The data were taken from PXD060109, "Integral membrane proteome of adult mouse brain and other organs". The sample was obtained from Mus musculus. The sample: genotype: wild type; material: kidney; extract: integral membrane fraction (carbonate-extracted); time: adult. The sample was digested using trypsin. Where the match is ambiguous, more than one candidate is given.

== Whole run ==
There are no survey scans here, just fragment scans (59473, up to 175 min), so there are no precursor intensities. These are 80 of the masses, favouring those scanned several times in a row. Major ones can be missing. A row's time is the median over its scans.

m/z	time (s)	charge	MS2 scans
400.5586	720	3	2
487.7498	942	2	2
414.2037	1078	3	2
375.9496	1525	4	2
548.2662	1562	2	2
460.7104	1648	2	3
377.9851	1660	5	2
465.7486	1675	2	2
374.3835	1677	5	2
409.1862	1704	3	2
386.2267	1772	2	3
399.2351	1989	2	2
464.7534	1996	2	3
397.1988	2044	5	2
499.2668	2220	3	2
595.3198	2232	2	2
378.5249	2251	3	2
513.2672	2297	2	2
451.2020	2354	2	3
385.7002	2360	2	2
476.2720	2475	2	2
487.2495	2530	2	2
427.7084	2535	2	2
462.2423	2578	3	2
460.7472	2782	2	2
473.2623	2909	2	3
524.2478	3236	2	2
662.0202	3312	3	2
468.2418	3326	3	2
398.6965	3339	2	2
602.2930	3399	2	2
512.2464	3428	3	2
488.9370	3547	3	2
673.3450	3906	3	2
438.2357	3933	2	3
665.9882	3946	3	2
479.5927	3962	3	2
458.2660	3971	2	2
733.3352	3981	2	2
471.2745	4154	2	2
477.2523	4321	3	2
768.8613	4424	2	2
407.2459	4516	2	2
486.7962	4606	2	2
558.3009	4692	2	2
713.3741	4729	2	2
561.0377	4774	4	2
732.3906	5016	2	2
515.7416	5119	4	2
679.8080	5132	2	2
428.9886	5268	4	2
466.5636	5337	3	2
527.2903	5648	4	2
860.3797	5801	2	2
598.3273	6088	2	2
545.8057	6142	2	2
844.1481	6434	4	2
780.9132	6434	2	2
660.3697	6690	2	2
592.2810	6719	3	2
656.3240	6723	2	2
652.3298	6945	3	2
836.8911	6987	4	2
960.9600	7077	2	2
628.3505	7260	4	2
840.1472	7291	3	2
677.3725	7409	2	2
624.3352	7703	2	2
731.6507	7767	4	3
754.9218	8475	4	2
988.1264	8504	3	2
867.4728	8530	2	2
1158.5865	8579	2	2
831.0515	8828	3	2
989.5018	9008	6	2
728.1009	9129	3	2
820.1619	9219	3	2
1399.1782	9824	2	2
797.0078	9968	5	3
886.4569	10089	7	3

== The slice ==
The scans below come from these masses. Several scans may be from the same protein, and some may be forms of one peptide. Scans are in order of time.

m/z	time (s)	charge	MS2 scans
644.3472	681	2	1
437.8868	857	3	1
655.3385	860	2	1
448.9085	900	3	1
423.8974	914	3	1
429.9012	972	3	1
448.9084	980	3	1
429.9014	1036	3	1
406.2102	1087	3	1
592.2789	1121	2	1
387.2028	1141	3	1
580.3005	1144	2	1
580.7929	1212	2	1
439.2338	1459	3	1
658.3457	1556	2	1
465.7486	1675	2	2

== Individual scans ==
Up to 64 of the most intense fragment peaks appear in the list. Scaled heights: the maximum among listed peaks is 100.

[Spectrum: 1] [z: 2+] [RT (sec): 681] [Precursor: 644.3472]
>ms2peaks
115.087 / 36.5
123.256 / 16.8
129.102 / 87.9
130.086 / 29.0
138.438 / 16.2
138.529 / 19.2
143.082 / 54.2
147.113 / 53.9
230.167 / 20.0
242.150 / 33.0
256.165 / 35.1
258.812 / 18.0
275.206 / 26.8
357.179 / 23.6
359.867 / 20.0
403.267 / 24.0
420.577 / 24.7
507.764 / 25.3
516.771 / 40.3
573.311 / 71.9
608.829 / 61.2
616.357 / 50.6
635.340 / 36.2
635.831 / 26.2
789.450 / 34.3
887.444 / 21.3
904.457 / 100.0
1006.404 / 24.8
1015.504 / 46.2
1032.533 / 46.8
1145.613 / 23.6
Proposed peptide: AALQDEKEQKK [99%]
Labelled peaks: y1-H2O (129.102), y9++ (573.311), y10++ (608.829), b2 (143.082), y1 (147.113), y8 (1032.533), y8-NH3 (1015.504), y8++ (516.771), a2 (115.087), p-H2O++ (635.340), b3 (256.165), y6 (789.450), internal LQ (242.150), y1-NH3 (130.086), y2 (275.206), p-NH3++ (635.831), y8-H2O++ (507.764), y3 (403.267), y9 (1145.613), internal LQD (357.179), y7-NH3 (887.444)

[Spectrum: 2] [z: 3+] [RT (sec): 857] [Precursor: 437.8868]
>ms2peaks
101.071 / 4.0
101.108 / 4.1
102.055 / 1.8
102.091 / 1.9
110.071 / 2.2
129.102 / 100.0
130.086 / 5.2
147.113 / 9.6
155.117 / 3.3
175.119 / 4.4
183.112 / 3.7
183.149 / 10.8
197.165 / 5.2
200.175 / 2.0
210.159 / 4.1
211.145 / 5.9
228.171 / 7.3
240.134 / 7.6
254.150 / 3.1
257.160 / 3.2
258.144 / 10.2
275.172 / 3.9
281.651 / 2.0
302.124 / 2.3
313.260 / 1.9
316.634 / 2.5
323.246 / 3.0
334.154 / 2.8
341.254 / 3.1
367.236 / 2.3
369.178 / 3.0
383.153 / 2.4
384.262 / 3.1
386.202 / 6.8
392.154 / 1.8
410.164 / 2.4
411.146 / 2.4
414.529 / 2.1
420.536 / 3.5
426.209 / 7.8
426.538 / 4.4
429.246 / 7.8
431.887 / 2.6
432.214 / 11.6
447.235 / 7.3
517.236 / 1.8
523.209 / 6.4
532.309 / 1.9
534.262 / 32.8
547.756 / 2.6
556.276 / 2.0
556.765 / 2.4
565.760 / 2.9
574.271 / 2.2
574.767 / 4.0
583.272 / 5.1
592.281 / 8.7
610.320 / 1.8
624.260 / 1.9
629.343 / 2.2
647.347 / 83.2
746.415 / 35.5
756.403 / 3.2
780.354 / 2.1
Proposed peptide: KAALQDEKEQK + an aluminium ion in place of three protons (+23.958 Da) (site open) [90%]
Labelled peaks: y1-H2O (129.102), p-NH3+++ (432.214), y2-NH3 (258.144), y1 (147.113), y10++ (592.281), y3-H2O (386.202), y1-NH3 (130.086), b10++ (583.272), a1 (101.108), b10-NH3++ (574.767), Q immonium (101.071), y2 (275.172), b2-NH3 (183.112), y2-H2O (257.160), b3-NH3 (254.150), b4 (384.262), y5-H2O++ (334.154), p-H2O+++ (431.887), y9-H2O++ (547.756), y9++ (556.765), internal E(al)KE (411.146), b4-NH3 (367.236), b10-H2O++ (574.271), b7 (780.354), y4 (532.309), y6-NH3++ (392.154), E immonium (102.055), b6-NH3 (610.320)

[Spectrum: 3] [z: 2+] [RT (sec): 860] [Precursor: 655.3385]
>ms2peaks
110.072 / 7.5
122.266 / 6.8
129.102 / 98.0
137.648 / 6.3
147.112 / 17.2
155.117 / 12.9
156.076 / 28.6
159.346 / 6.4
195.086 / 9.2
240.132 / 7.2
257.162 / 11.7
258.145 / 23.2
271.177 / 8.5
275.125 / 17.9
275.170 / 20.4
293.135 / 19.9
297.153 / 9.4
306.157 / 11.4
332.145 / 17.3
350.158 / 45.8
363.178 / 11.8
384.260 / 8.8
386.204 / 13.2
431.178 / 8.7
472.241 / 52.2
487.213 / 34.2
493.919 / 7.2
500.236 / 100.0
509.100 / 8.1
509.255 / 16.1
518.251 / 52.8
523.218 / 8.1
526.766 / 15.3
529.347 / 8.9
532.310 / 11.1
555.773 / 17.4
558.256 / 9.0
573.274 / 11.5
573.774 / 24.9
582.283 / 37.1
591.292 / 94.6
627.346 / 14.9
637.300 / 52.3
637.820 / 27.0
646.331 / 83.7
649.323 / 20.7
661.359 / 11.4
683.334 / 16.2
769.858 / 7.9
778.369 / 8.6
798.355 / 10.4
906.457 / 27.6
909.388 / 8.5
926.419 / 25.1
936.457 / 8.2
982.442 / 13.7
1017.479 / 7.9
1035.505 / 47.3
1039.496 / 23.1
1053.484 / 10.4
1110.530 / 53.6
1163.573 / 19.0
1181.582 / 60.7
Against scan 2, the neutral mass is about 1.98 Da lighter. Recurring here: scan 2's b4, y1, y2 and y4. Moved by the same mass, divided by the ion's charge: that scan's b7 to 778.369, b10++ to 582.283, y9++ to 555.773, y10++ to 591.292.
Proposed peptide: KAALQDEKEQK plus a sodium ion in place of a proton (+21.982 Da), site not determined [90%]
Labelled peaks: y1-H2O (129.102), y10++ (591.292), p-H2O++ (646.331), y10 (1181.582), y9 (1110.530), b9++ (518.251), b9 (1035.505), b10++ (582.283), b8 (906.457), y7 (926.419), b10-NH3++ (573.774), y2-NH3 (258.145), y8 (1039.496), b6 (649.323), y2 (275.170), b10 (1163.573), y9++ (555.773), y1 (147.112), b9-H2O++ (509.255), y3-H2O (386.204), y2-H2O (257.162), b10-H2O++ (573.274), y5 (661.359), y4 (532.310), y6 (798.355), b4 (384.260), b7 (778.369), b3 (271.177), y7-NH3 (909.388), b9-H2O (1017.479)

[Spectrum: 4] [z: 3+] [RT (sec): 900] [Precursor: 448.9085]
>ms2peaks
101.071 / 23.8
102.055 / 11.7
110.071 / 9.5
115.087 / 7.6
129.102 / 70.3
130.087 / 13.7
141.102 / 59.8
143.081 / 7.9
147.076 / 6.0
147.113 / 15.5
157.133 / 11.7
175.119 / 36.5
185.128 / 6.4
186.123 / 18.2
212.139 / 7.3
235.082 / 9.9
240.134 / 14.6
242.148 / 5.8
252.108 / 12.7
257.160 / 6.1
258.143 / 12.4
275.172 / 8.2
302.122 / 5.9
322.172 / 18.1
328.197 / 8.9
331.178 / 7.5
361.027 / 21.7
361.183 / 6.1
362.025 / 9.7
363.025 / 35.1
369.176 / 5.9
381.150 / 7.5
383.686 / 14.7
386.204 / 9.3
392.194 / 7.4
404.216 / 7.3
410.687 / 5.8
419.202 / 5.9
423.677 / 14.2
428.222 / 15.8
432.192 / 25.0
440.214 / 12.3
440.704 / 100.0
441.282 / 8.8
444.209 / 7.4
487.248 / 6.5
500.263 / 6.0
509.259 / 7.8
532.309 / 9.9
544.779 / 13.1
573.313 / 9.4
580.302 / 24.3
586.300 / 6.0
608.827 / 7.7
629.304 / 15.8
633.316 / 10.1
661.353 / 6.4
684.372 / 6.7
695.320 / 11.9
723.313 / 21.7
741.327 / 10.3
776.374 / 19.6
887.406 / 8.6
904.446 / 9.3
Relative to scan 2, the neutral mass is about 33.07 Da heavier. Recurring here: scan 2's y1, y2 and y4.
Proposed peptide: K(cam)AALQDEKEQK [60%]; or (cam)-KAALQDEKEQK [30%]
Positional isomers that this scan does not fully resolve.
Labelled peaks, taking the likeliest candidate: y1-H2O (129.102), y10++ (580.302), Q immonium (101.071), y6 (776.374), y5-H2O++ (322.172), y1 (147.113), b2-NH3 (240.134), y1-NH3 (130.087), y9++ (544.779), y2-NH3 (258.143), E immonium (102.055), y4 (532.309), y3-H2O (386.204), y7 (904.446), b3 (328.197), b4 (441.282), y7-NH3 (887.406), y2 (275.172), y8++ (509.259), y5++ (331.178), y7-NH3++ (444.209), y3 (404.216), b4-H2O++ (212.139), b6 (684.372), y5 (661.353), b2 (257.160), y8-H2O++ (500.263)

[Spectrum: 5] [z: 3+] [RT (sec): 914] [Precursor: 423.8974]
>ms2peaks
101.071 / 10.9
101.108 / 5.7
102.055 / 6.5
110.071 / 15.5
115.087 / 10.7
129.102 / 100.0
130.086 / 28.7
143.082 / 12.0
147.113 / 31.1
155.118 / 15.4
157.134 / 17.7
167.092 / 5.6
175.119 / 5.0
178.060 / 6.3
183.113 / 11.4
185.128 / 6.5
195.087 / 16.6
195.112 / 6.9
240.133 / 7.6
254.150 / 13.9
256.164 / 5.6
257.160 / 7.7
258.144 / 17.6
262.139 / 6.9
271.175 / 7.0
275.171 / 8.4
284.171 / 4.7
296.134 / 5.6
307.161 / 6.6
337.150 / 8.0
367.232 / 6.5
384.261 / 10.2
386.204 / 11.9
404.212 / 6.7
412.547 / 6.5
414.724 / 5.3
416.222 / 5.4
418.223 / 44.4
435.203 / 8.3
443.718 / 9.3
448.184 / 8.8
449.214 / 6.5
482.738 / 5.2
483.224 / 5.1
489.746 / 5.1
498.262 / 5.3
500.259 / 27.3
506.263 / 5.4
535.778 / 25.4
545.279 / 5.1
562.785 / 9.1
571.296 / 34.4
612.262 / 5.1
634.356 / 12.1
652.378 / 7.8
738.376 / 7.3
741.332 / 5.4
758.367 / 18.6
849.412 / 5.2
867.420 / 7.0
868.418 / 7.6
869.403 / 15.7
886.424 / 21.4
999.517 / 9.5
Against scan 3, the neutral mass is about 39.99 Da lighter. Recurring here: scan 3's b3, b4, y1 and y2. Moved by the same mass, divided by the ion's charge: scan 3's b7 to 738.376, b9++ to 498.262, y6 to 758.367, y7 to 886.424, y8 to 999.517.
Proposed peptide: KAALQD(-h2o)EKEQK [60%]; or KAALQDE(-h2o)KEQK [25%]
Positional isomers that this scan does not fully resolve.
Labelled peaks, taking the likeliest candidate: y1-H2O (129.102), p-NH3+++ (418.223), y10++ (571.296), y1 (147.113), y1-NH3 (130.086), y8++ (500.259), y9++ (535.778), y7 (886.424), y6 (758.367), internal AL-CO (157.134), y2-NH3 (258.144), y7-NH3 (869.403), b3-NH3 (254.150), internal AA (143.082), y3-H2O (386.204), b2-NH3 (183.113), Q immonium (101.071), internal AA-CO (115.087), b4 (384.261), y8 (999.517), y7++ (443.718), y10-NH3++ (562.785), y2 (275.171), y7-NH3++ (435.203), y2-H2O (257.160), y7-H2O (868.418), b7 (738.376), b3 (271.175), y3 (404.212), E immonium (102.055), internal AL (185.128), b4-NH3 (367.232), a1 (101.108), internal AAL (256.164), b9++ (498.262), b9-NH3++ (489.746)

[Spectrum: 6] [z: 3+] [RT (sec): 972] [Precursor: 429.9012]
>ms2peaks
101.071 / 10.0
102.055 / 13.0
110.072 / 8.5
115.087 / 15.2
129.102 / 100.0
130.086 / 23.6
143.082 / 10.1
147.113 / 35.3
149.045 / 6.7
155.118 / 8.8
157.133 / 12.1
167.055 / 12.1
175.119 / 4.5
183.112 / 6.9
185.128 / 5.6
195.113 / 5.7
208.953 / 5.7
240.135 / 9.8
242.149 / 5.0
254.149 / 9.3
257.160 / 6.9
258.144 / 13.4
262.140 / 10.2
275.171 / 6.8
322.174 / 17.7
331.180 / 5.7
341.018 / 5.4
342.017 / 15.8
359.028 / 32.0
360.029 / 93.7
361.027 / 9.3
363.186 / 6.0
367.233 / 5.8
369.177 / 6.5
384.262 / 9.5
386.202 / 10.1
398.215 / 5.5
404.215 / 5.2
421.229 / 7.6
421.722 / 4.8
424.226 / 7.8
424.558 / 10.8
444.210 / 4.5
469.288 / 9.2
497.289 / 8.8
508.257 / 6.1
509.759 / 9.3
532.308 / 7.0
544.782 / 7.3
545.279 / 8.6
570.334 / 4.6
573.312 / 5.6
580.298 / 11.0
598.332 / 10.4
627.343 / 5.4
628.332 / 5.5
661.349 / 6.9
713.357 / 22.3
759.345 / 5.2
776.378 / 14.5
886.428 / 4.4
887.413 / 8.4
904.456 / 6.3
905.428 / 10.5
Relative to scan 3, the neutral mass is about 21.98 Da lighter. Shared peaks include that scan's b4, y1, y2, y4 and y5. Moved by the same mass, divided by the ion's charge: scan 3's b6 to 627.343, y6 to 776.378, y9++ to 544.782, y10++ to 580.298.
Proposed peptide: KAALQDEKEQK [99%]
Labelled peaks: y1-H2O (129.102), y1 (147.113), y1-NH3 (130.086), y5-H2O++ (322.174), y6 (776.378), y2-NH3 (258.144), E immonium (102.055), y10++ (580.298), p-NH3+++ isotope (424.558), y3-H2O (386.202), Q immonium (101.071), b4 (384.262), b3-NH3 (254.149), y9++ isotope (545.279), y7-NH3 (887.413), p-NH3+++ (424.226), y9++ (544.782), y4 (532.308), b2-NH3 (183.112), y2-H2O (257.160), y5 (661.349), y2 (275.171), b4-NH3 (367.233), y5++ (331.180), b6 (627.343), y6-NH3 (759.345), y3 (404.215), y7-NH3++ (444.210), y7-H2O (886.428)

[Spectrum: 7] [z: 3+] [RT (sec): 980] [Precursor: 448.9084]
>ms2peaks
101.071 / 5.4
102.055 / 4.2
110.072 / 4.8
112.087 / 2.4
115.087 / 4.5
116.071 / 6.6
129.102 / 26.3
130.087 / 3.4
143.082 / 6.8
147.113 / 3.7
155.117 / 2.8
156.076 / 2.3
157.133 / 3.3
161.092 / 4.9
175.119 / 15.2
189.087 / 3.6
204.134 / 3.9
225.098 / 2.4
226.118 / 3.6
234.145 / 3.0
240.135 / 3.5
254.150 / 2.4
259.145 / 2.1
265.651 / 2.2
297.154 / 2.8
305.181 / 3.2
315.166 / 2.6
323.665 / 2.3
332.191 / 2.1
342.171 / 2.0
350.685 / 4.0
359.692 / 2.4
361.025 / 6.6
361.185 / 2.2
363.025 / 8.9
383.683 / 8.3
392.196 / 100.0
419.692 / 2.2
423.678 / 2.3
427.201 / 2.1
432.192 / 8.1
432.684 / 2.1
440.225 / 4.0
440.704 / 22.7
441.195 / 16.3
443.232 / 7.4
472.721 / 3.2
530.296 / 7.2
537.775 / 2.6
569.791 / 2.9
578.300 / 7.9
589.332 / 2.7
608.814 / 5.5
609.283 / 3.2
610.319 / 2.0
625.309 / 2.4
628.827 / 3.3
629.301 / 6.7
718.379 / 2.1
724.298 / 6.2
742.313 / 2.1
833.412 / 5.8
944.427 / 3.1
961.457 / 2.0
Proposed peptide: unknown

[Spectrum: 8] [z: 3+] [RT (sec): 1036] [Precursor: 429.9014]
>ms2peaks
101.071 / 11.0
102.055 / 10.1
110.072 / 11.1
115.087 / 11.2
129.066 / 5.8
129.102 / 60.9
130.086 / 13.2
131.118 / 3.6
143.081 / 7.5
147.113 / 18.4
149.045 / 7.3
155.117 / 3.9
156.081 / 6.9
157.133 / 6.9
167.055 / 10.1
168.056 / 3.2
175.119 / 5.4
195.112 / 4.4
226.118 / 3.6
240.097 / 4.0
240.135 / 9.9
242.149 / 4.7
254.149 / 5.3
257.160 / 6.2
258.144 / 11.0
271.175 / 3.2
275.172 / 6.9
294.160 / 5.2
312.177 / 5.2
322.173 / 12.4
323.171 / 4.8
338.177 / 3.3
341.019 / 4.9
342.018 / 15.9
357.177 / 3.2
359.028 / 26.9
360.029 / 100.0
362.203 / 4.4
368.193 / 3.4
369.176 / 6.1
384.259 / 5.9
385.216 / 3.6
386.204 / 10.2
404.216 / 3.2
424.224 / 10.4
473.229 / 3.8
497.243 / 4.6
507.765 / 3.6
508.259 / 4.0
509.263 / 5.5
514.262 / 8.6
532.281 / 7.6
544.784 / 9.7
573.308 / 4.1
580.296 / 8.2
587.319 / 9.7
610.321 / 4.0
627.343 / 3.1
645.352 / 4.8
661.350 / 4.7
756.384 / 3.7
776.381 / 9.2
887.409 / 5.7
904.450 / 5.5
The same precursor as scan 6. The peaks in common include scan 6's b6, y1, y2, y3, y5, y6, y9++ and y10++.
Proposed peptide: KAALQDEKEQK [99%]
Labelled peaks: y1-H2O (129.102), y1 (147.113), y1-NH3 (130.086), y5-H2O++ (322.173), Q immonium (101.071), y2-NH3 (258.144), p-NH3+++ (424.224), y3-H2O (386.204), E immonium (102.055), y9++ (544.784), y6 (776.381), y10++ (580.296), y2 (275.172), y2-H2O (257.160), b4 (384.259), y7-NH3 (887.409), y7 (904.450), y8++ (509.263), b3-NH3 (254.149), y5 (661.350), b6-NH3 (610.321), b7 (756.384), internal LQD (357.177), b3 (271.175), y3 (404.216), b6 (627.343)

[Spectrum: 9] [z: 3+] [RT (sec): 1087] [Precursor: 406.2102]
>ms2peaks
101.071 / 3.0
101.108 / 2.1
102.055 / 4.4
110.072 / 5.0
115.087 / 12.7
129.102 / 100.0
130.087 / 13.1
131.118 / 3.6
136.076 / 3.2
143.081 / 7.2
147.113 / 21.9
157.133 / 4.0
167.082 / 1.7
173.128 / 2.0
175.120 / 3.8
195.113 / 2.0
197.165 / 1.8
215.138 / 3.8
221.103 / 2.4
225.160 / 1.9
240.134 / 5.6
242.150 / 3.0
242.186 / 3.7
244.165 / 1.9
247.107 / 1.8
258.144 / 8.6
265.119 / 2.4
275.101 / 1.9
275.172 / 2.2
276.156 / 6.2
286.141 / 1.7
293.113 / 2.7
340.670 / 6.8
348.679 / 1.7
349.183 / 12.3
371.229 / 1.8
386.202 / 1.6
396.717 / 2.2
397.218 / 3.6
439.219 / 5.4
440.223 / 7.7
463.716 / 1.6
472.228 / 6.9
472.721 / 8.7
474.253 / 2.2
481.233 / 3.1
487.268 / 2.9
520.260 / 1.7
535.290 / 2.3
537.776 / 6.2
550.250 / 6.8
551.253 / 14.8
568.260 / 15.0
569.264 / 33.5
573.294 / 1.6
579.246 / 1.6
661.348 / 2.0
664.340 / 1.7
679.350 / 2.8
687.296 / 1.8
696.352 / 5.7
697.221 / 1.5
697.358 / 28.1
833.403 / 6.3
Proposed peptide: AALQD(cam)EKEQK [50%]; or AALQDEK(cam)EQK [20%]; or AALQDE(cam)KEQK [5%]; or other [25%]
Positional isomers that this scan does not fully resolve.
Labelled peaks, taking the likeliest candidate: y1-H2O (129.102), y1 (147.113), y1-NH3 (130.087), a2 (115.087), y7-NH3++ (472.721), y2-NH3 (258.144), b2 (143.081), y7-H2O++ (472.228), y6 (833.403), y8++ (537.776), E immonium (102.055), y7++ (481.233), Q immonium (101.071), y2 (275.172), K immonium (101.108), y5 (661.348), y3-H2O (386.202), y9++ (573.294)

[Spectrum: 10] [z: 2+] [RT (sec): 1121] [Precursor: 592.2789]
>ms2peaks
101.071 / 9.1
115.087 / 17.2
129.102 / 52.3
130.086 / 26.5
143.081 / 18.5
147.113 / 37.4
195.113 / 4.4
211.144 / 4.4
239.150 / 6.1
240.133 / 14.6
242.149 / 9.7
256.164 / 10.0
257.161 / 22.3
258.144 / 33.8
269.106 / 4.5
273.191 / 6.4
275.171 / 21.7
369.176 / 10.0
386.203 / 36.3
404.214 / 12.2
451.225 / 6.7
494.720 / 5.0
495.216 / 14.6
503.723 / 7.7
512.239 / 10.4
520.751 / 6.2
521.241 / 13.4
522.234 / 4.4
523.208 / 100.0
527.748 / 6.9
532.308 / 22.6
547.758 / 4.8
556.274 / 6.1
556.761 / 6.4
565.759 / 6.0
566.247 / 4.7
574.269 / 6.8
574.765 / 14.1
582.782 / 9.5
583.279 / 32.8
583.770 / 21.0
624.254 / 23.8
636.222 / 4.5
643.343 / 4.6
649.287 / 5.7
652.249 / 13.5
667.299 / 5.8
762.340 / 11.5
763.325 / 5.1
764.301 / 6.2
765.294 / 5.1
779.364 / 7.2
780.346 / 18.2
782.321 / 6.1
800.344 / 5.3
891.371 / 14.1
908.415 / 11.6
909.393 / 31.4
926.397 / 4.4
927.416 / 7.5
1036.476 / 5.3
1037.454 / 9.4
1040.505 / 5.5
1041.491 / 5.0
Against scan 2, the neutral mass is about 128.10 Da lighter. The peaks in common include that scan's y1, y2, y4 and y9++. Shifted by that mass: scan 2's b4 to 256.164 (b3 here), b7 to 652.249 (b6 here).
Proposed peptide: AALQDEKEQK, carrying an aluminium ion in place of three protons (+23.958 Da) at an undetermined site [90%]
Labelled peaks: y1-H2O (129.102), y1 (147.113), y3-H2O (386.203), y2-NH3 (258.144), p-H2O++ (583.279), b8 (909.393), y1-NH3 (130.086), a6 (624.254), y4 (532.308), y2-H2O (257.161), y2 (275.171), p-NH3++ (583.770), b2 (143.081), b7 (780.346), a2 (115.087), b8-H2O (891.371), b6 (652.249), y8++ (521.241), y3 (404.214), b7-H2O (762.340), y8-H2O++ (512.239), b3 (256.164), internal LQ (242.149), b9 (1037.454), Q immonium (101.071), y9++ (556.761), y6-H2O (782.321), y5-H2O (667.299), y6 (800.344), b7-NH3 (763.325), y8 (1041.491), y9-H2O++ (547.758)

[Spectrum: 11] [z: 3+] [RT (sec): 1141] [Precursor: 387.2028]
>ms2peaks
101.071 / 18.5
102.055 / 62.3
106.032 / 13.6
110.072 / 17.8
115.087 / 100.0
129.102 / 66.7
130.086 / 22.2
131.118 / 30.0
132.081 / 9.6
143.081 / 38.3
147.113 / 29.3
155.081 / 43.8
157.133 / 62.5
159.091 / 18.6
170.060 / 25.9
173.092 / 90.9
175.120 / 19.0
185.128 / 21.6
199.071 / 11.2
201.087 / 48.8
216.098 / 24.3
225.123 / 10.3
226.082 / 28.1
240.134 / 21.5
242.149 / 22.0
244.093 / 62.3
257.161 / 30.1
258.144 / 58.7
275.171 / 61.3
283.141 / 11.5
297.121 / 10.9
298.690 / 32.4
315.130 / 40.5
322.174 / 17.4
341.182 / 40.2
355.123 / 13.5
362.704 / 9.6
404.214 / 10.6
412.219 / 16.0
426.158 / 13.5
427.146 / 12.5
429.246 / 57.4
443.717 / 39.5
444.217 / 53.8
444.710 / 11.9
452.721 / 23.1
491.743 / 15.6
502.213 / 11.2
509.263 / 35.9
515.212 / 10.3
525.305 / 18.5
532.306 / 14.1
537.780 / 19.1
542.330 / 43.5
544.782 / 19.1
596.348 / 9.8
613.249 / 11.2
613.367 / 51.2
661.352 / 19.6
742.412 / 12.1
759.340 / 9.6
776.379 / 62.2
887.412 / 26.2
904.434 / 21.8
Compared with scan 10, this peptide measures about 23.96 Da lighter. Shared peaks include that scan's b2, y1, y2, y3 and y4. Shifted by that mass, divided by the ion's charge: scan 10's y6 to 776.379, y8++ to 509.263, y9++ to 544.782.
Proposed peptide: AALQDEKEQK [99%]
Labelled peaks: a2 (115.087), y1-H2O (129.102), E immonium (102.055), y6 (776.379), y2 (275.171), y2-NH3 (258.144), y7-H2O++ (443.717), b2 (143.081), y8++ (509.263), y2-H2O (257.161), y1 (147.113), y7-NH3 (887.412), y7++ (452.721), y1-NH3 (130.086), y7 (904.434), y5 (661.352), y9++ (544.782), Q immonium (101.071), y5-H2O++ (322.174), y4 (532.306), internal DEKE (502.213), y3 (404.214)

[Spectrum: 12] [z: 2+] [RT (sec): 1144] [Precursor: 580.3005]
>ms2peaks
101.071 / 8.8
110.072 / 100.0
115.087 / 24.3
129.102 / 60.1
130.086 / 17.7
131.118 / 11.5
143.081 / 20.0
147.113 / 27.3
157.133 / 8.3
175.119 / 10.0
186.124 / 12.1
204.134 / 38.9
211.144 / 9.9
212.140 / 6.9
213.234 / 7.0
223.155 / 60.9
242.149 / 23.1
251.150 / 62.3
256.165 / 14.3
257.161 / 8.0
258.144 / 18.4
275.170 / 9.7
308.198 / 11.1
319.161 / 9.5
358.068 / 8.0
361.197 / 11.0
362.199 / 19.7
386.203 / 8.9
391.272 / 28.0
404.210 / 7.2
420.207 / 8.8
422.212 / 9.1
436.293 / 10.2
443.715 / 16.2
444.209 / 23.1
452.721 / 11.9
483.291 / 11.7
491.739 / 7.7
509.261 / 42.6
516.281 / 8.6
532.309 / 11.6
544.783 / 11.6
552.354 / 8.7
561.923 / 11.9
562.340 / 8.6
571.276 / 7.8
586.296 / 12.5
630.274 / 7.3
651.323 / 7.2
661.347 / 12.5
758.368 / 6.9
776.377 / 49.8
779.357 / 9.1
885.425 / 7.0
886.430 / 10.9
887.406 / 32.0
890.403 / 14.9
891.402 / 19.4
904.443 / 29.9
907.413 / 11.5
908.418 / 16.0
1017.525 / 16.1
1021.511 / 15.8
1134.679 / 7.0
Same neutral mass as scan 11, at another charge and at about the same time. Shared peaks include scan 11's y3, y4, y5, y6, y7, y7++, y8++ and y9++.
Proposed peptide: AALQDEKEQK [99%]
Labelled peaks: y1-H2O (129.102), y6 (776.377), y8++ (509.261), y7-NH3 (887.406), y7 (904.443), y1 (147.113), a2 (115.087), y7-NH3++ (444.209), b2 (143.081), y2-NH3 (258.144), y1-NH3 (130.086), y7-H2O++ (443.715), y8 (1017.525), b3 (256.165), y5 (661.347), y7++ (452.721), y9++ (544.783), y4 (532.309), y7-H2O (886.430), y2 (275.170), y3-H2O (386.203), Q immonium (101.071), y2-H2O (257.161), y3 (404.210), b8 (885.425), y6-H2O (758.368)

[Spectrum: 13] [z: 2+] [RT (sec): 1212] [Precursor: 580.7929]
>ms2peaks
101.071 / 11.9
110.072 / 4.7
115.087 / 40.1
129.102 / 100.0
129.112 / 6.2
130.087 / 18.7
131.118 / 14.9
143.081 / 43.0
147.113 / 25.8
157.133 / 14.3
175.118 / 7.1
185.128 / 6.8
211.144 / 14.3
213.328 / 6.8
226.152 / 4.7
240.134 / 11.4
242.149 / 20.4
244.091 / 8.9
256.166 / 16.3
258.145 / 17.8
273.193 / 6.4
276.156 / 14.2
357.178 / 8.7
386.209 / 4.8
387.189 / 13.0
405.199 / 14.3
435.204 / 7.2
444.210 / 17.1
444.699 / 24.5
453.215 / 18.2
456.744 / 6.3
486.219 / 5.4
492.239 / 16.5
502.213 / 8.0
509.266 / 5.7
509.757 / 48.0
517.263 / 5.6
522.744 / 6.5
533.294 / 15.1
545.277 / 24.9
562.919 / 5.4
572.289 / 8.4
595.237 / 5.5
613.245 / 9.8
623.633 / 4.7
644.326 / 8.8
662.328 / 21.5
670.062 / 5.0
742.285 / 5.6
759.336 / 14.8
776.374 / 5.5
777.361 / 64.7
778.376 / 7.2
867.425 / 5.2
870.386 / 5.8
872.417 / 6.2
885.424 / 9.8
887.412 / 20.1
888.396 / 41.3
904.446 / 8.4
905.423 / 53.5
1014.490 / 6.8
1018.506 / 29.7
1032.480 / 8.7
Relative to scan 11, the neutral mass is about 0.98 Da heavier. The peaks in common include that scan's b2 and y1. Shifted by that mass: that scan's y2 to 276.156, y3 to 405.199, y4 to 533.294, y6 to 777.361, y7 to 905.423.
Proposed peptide: AALQDEKEQ(deam)K [99%]
Labelled peaks: y1-H2O (129.102), y6 (777.361), y7 (905.423), y8++ (509.757), b2 (143.081), y7-NH3 (888.396), a2 (115.087), y8 (1018.506), y1 (147.113), y9++ (545.277), y7-NH3++ (444.699), internal LQ (242.149), y7-H2O (887.412), y1-NH3 (130.087), y7++ (453.215), y2-H2O (258.145), y7-H2O++ (444.210), b3 (256.166), y4 (533.294), internal AL-CO (157.133), y3 (405.199), y2 (276.156), y3-H2O (387.189), Q immonium (101.071), internal QD (244.091), y5-H2O (644.326), internal LQD (357.178), internal DEKE (502.213), internal AL (185.128), internal LQDE (486.219), b8-H2O (867.425)

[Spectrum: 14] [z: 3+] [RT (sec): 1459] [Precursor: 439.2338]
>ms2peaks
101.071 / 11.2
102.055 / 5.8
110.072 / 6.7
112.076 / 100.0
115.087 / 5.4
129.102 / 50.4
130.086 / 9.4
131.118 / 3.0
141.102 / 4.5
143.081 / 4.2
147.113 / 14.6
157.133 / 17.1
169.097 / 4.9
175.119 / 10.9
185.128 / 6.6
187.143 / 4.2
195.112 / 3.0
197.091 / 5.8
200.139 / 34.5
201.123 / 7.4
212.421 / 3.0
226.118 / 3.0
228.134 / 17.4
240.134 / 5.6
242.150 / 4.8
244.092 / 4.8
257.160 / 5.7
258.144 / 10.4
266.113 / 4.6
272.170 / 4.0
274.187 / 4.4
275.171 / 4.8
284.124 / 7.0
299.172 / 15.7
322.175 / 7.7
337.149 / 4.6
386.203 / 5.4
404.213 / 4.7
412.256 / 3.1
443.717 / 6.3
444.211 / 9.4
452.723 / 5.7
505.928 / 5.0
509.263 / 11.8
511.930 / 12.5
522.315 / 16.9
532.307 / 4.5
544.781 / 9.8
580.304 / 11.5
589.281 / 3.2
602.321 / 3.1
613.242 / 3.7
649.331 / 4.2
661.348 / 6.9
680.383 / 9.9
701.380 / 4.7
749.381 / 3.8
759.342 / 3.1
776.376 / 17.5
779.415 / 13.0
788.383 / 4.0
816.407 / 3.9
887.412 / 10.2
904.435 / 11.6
Relative to scan 8, the neutral mass is about 28.00 Da heavier. Recurring here: scan 8's y2, y3, y5, y6, y7, y8++, y9++ and y10++. Moved by the same mass: scan 8's b3 to 299.172, b4 to 412.256.
Proposed peptide: K(fo)AALQDEKEQK [85%]; or (fo)-KAALQDEKEQK [5%]
Positional isomers that this scan does not fully resolve.
Labelled peaks, taking the likeliest candidate: a1 (129.102), a2 (200.139), y6 (776.376), b2 (228.134), internal AL-CO (157.133), b3 (299.172), y1 (147.113), y8++ (509.263), y7 (904.435), y10++ (580.304), Q immonium (101.071), y2-NH3 (258.144), y7-NH3 (887.412), y9++ (544.781), y7-NH3++ (444.211), y1-NH3 (130.086), y5-H2O++ (322.175), y5 (661.348), internal AL (185.128), y7-H2O++ (443.717), E immonium (102.055), y2-H2O (257.160), y7++ (452.723), internal AA-CO (115.087), y3-H2O (386.203), y2 (275.171), internal LQ (242.150), internal QD (244.092), y3 (404.213), y4 (532.307), internal AA (143.081), b4 (412.256)

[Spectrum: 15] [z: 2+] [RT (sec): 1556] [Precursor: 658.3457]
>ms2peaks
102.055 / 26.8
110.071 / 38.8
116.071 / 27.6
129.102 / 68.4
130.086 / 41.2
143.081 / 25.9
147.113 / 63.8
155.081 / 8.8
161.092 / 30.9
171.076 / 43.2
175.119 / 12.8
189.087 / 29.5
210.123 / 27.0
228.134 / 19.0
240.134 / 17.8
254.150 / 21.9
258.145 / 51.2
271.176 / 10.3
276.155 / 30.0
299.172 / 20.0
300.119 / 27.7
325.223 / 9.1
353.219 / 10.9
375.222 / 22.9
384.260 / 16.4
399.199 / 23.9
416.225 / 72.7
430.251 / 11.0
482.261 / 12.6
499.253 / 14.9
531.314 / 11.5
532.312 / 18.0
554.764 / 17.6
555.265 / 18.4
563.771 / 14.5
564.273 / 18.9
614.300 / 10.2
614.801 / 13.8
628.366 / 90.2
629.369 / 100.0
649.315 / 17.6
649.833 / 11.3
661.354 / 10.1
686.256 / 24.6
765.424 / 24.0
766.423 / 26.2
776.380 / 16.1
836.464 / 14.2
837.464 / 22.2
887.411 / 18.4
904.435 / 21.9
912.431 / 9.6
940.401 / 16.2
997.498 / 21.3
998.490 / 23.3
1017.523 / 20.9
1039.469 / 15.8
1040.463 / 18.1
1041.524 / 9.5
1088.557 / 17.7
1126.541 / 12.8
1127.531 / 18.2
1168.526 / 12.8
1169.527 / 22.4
Same neutral mass as scan 14, in a different charge state, but 2 min later. Shared peaks include that scan's b2, b3, y1, y4, y5, y6 and y7.
Proposed peptide: K(fo)AALQDEKEQK [80%]; or (fo)-KAALQDEKEQK [5%]
Positional isomers that this scan does not fully resolve.
Labelled peaks, taking the likeliest candidate: a1 (129.102), y1 (147.113), y2-NH3 (258.145), y1-NH3 (130.086), b2-H2O (210.123), E immonium (102.055), y7 (904.435), y8 (1017.523), b3 (299.172), b2 (228.134), y7-NH3 (887.411), y4 (532.312), y9 (1088.557), y6 (776.380), p-NH3++ (649.833), a3 (271.176), y5 (661.354), b9 (1041.524)

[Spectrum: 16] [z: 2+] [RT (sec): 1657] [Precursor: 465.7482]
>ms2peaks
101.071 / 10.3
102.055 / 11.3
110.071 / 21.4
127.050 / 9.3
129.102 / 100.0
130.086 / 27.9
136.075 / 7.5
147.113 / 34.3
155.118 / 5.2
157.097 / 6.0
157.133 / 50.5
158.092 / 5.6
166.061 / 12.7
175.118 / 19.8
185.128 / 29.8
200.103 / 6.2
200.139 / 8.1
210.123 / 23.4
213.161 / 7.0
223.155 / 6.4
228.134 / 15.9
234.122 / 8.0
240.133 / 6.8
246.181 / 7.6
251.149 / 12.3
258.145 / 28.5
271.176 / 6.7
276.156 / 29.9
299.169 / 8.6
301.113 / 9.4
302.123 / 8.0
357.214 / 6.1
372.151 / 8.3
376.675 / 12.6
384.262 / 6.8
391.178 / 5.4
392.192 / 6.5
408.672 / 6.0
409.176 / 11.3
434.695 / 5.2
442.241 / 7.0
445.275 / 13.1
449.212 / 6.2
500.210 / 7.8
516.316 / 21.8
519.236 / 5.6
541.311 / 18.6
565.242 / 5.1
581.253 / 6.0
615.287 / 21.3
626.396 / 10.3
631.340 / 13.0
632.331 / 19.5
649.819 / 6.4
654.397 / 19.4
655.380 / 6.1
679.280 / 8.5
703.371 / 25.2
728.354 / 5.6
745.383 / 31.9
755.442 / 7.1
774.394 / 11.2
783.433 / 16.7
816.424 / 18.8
Compared with scan 14, this peptide measures about 385.20 Da lighter. Shared peaks include scan 14's b2, b3 and y1. Shifted by that mass: that scan's y5 to 276.156 (y2 here), y6 to 391.178 (y3 here), y7 to 519.236 (y4 here).
Proposed peptide: (fo)-KAALQDEK [75%]; or K(fo)AALQDEK [15%]
Positional isomers that this scan does not fully resolve.
Labelled peaks, taking the likeliest candidate: a1 (129.102), internal AL-CO (157.133), y1 (147.113), y2 (276.156), internal AL (185.128), y2-H2O (258.145), y1-NH3 (130.086), y6 (703.371), b2-H2O (210.123), y5-NH3 (615.287), y5 (632.331), b2 (228.134), E immonium (102.055), y7 (774.394), Q immonium (101.071), b3 (299.169), a2 (200.139), a3 (271.176), b1 (157.097), y4 (519.236), y3 (391.178)

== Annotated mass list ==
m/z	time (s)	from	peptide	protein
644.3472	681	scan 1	AALQDEKEQKK	Cyp4b1
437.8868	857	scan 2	KAALQDEKEQK with an aluminium ion in place of three protons (+23.958 Da); the site is not settled	Cyp4b1
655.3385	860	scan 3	KAALQDEKEQK with a sodium ion in place of a proton (+21.982 Da); the site is not settled	Cyp4b1
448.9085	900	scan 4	K(cam)AALQDEKEQK (site uncertain)	Cyp4b1
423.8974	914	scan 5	KAALQD(-h2o)EKEQK (site uncertain)	Cyp4b1
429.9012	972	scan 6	KAALQDEKEQK	Cyp4b1
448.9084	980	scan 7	unknown	-
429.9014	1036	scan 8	KAALQDEKEQK	Cyp4b1
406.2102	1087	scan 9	AALQD(cam)EKEQK (only a guess)	Cyp4b1, if the peptide is right
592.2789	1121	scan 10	AALQDEKEQK plus an aluminium ion in place of three protons (+23.958 Da), site not determined	Cyp4b1
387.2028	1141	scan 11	AALQDEKEQK	Cyp4b1
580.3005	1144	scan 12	AALQDEKEQK	Cyp4b1
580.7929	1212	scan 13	AALQDEKEQ(deam)K	Cyp4b1
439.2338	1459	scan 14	K(fo)AALQDEKEQK (site uncertain)	Cyp4b1
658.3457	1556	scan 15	K(fo)AALQDEKEQK (site uncertain)	Cyp4b1
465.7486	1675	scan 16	(fo)-KAALQDEK (site uncertain)	Cyp4b1

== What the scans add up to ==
- Scans 1, 2, 3, 4, 5, 6, 8, 10, 11, 12, 13, 14, 15 and 16: 4 peptides of Cytochrome P450 4B1 (Cyp4b1, Q64462). These scans cover residues 265-276 of its 511 residues. Scan 9 may belong here too.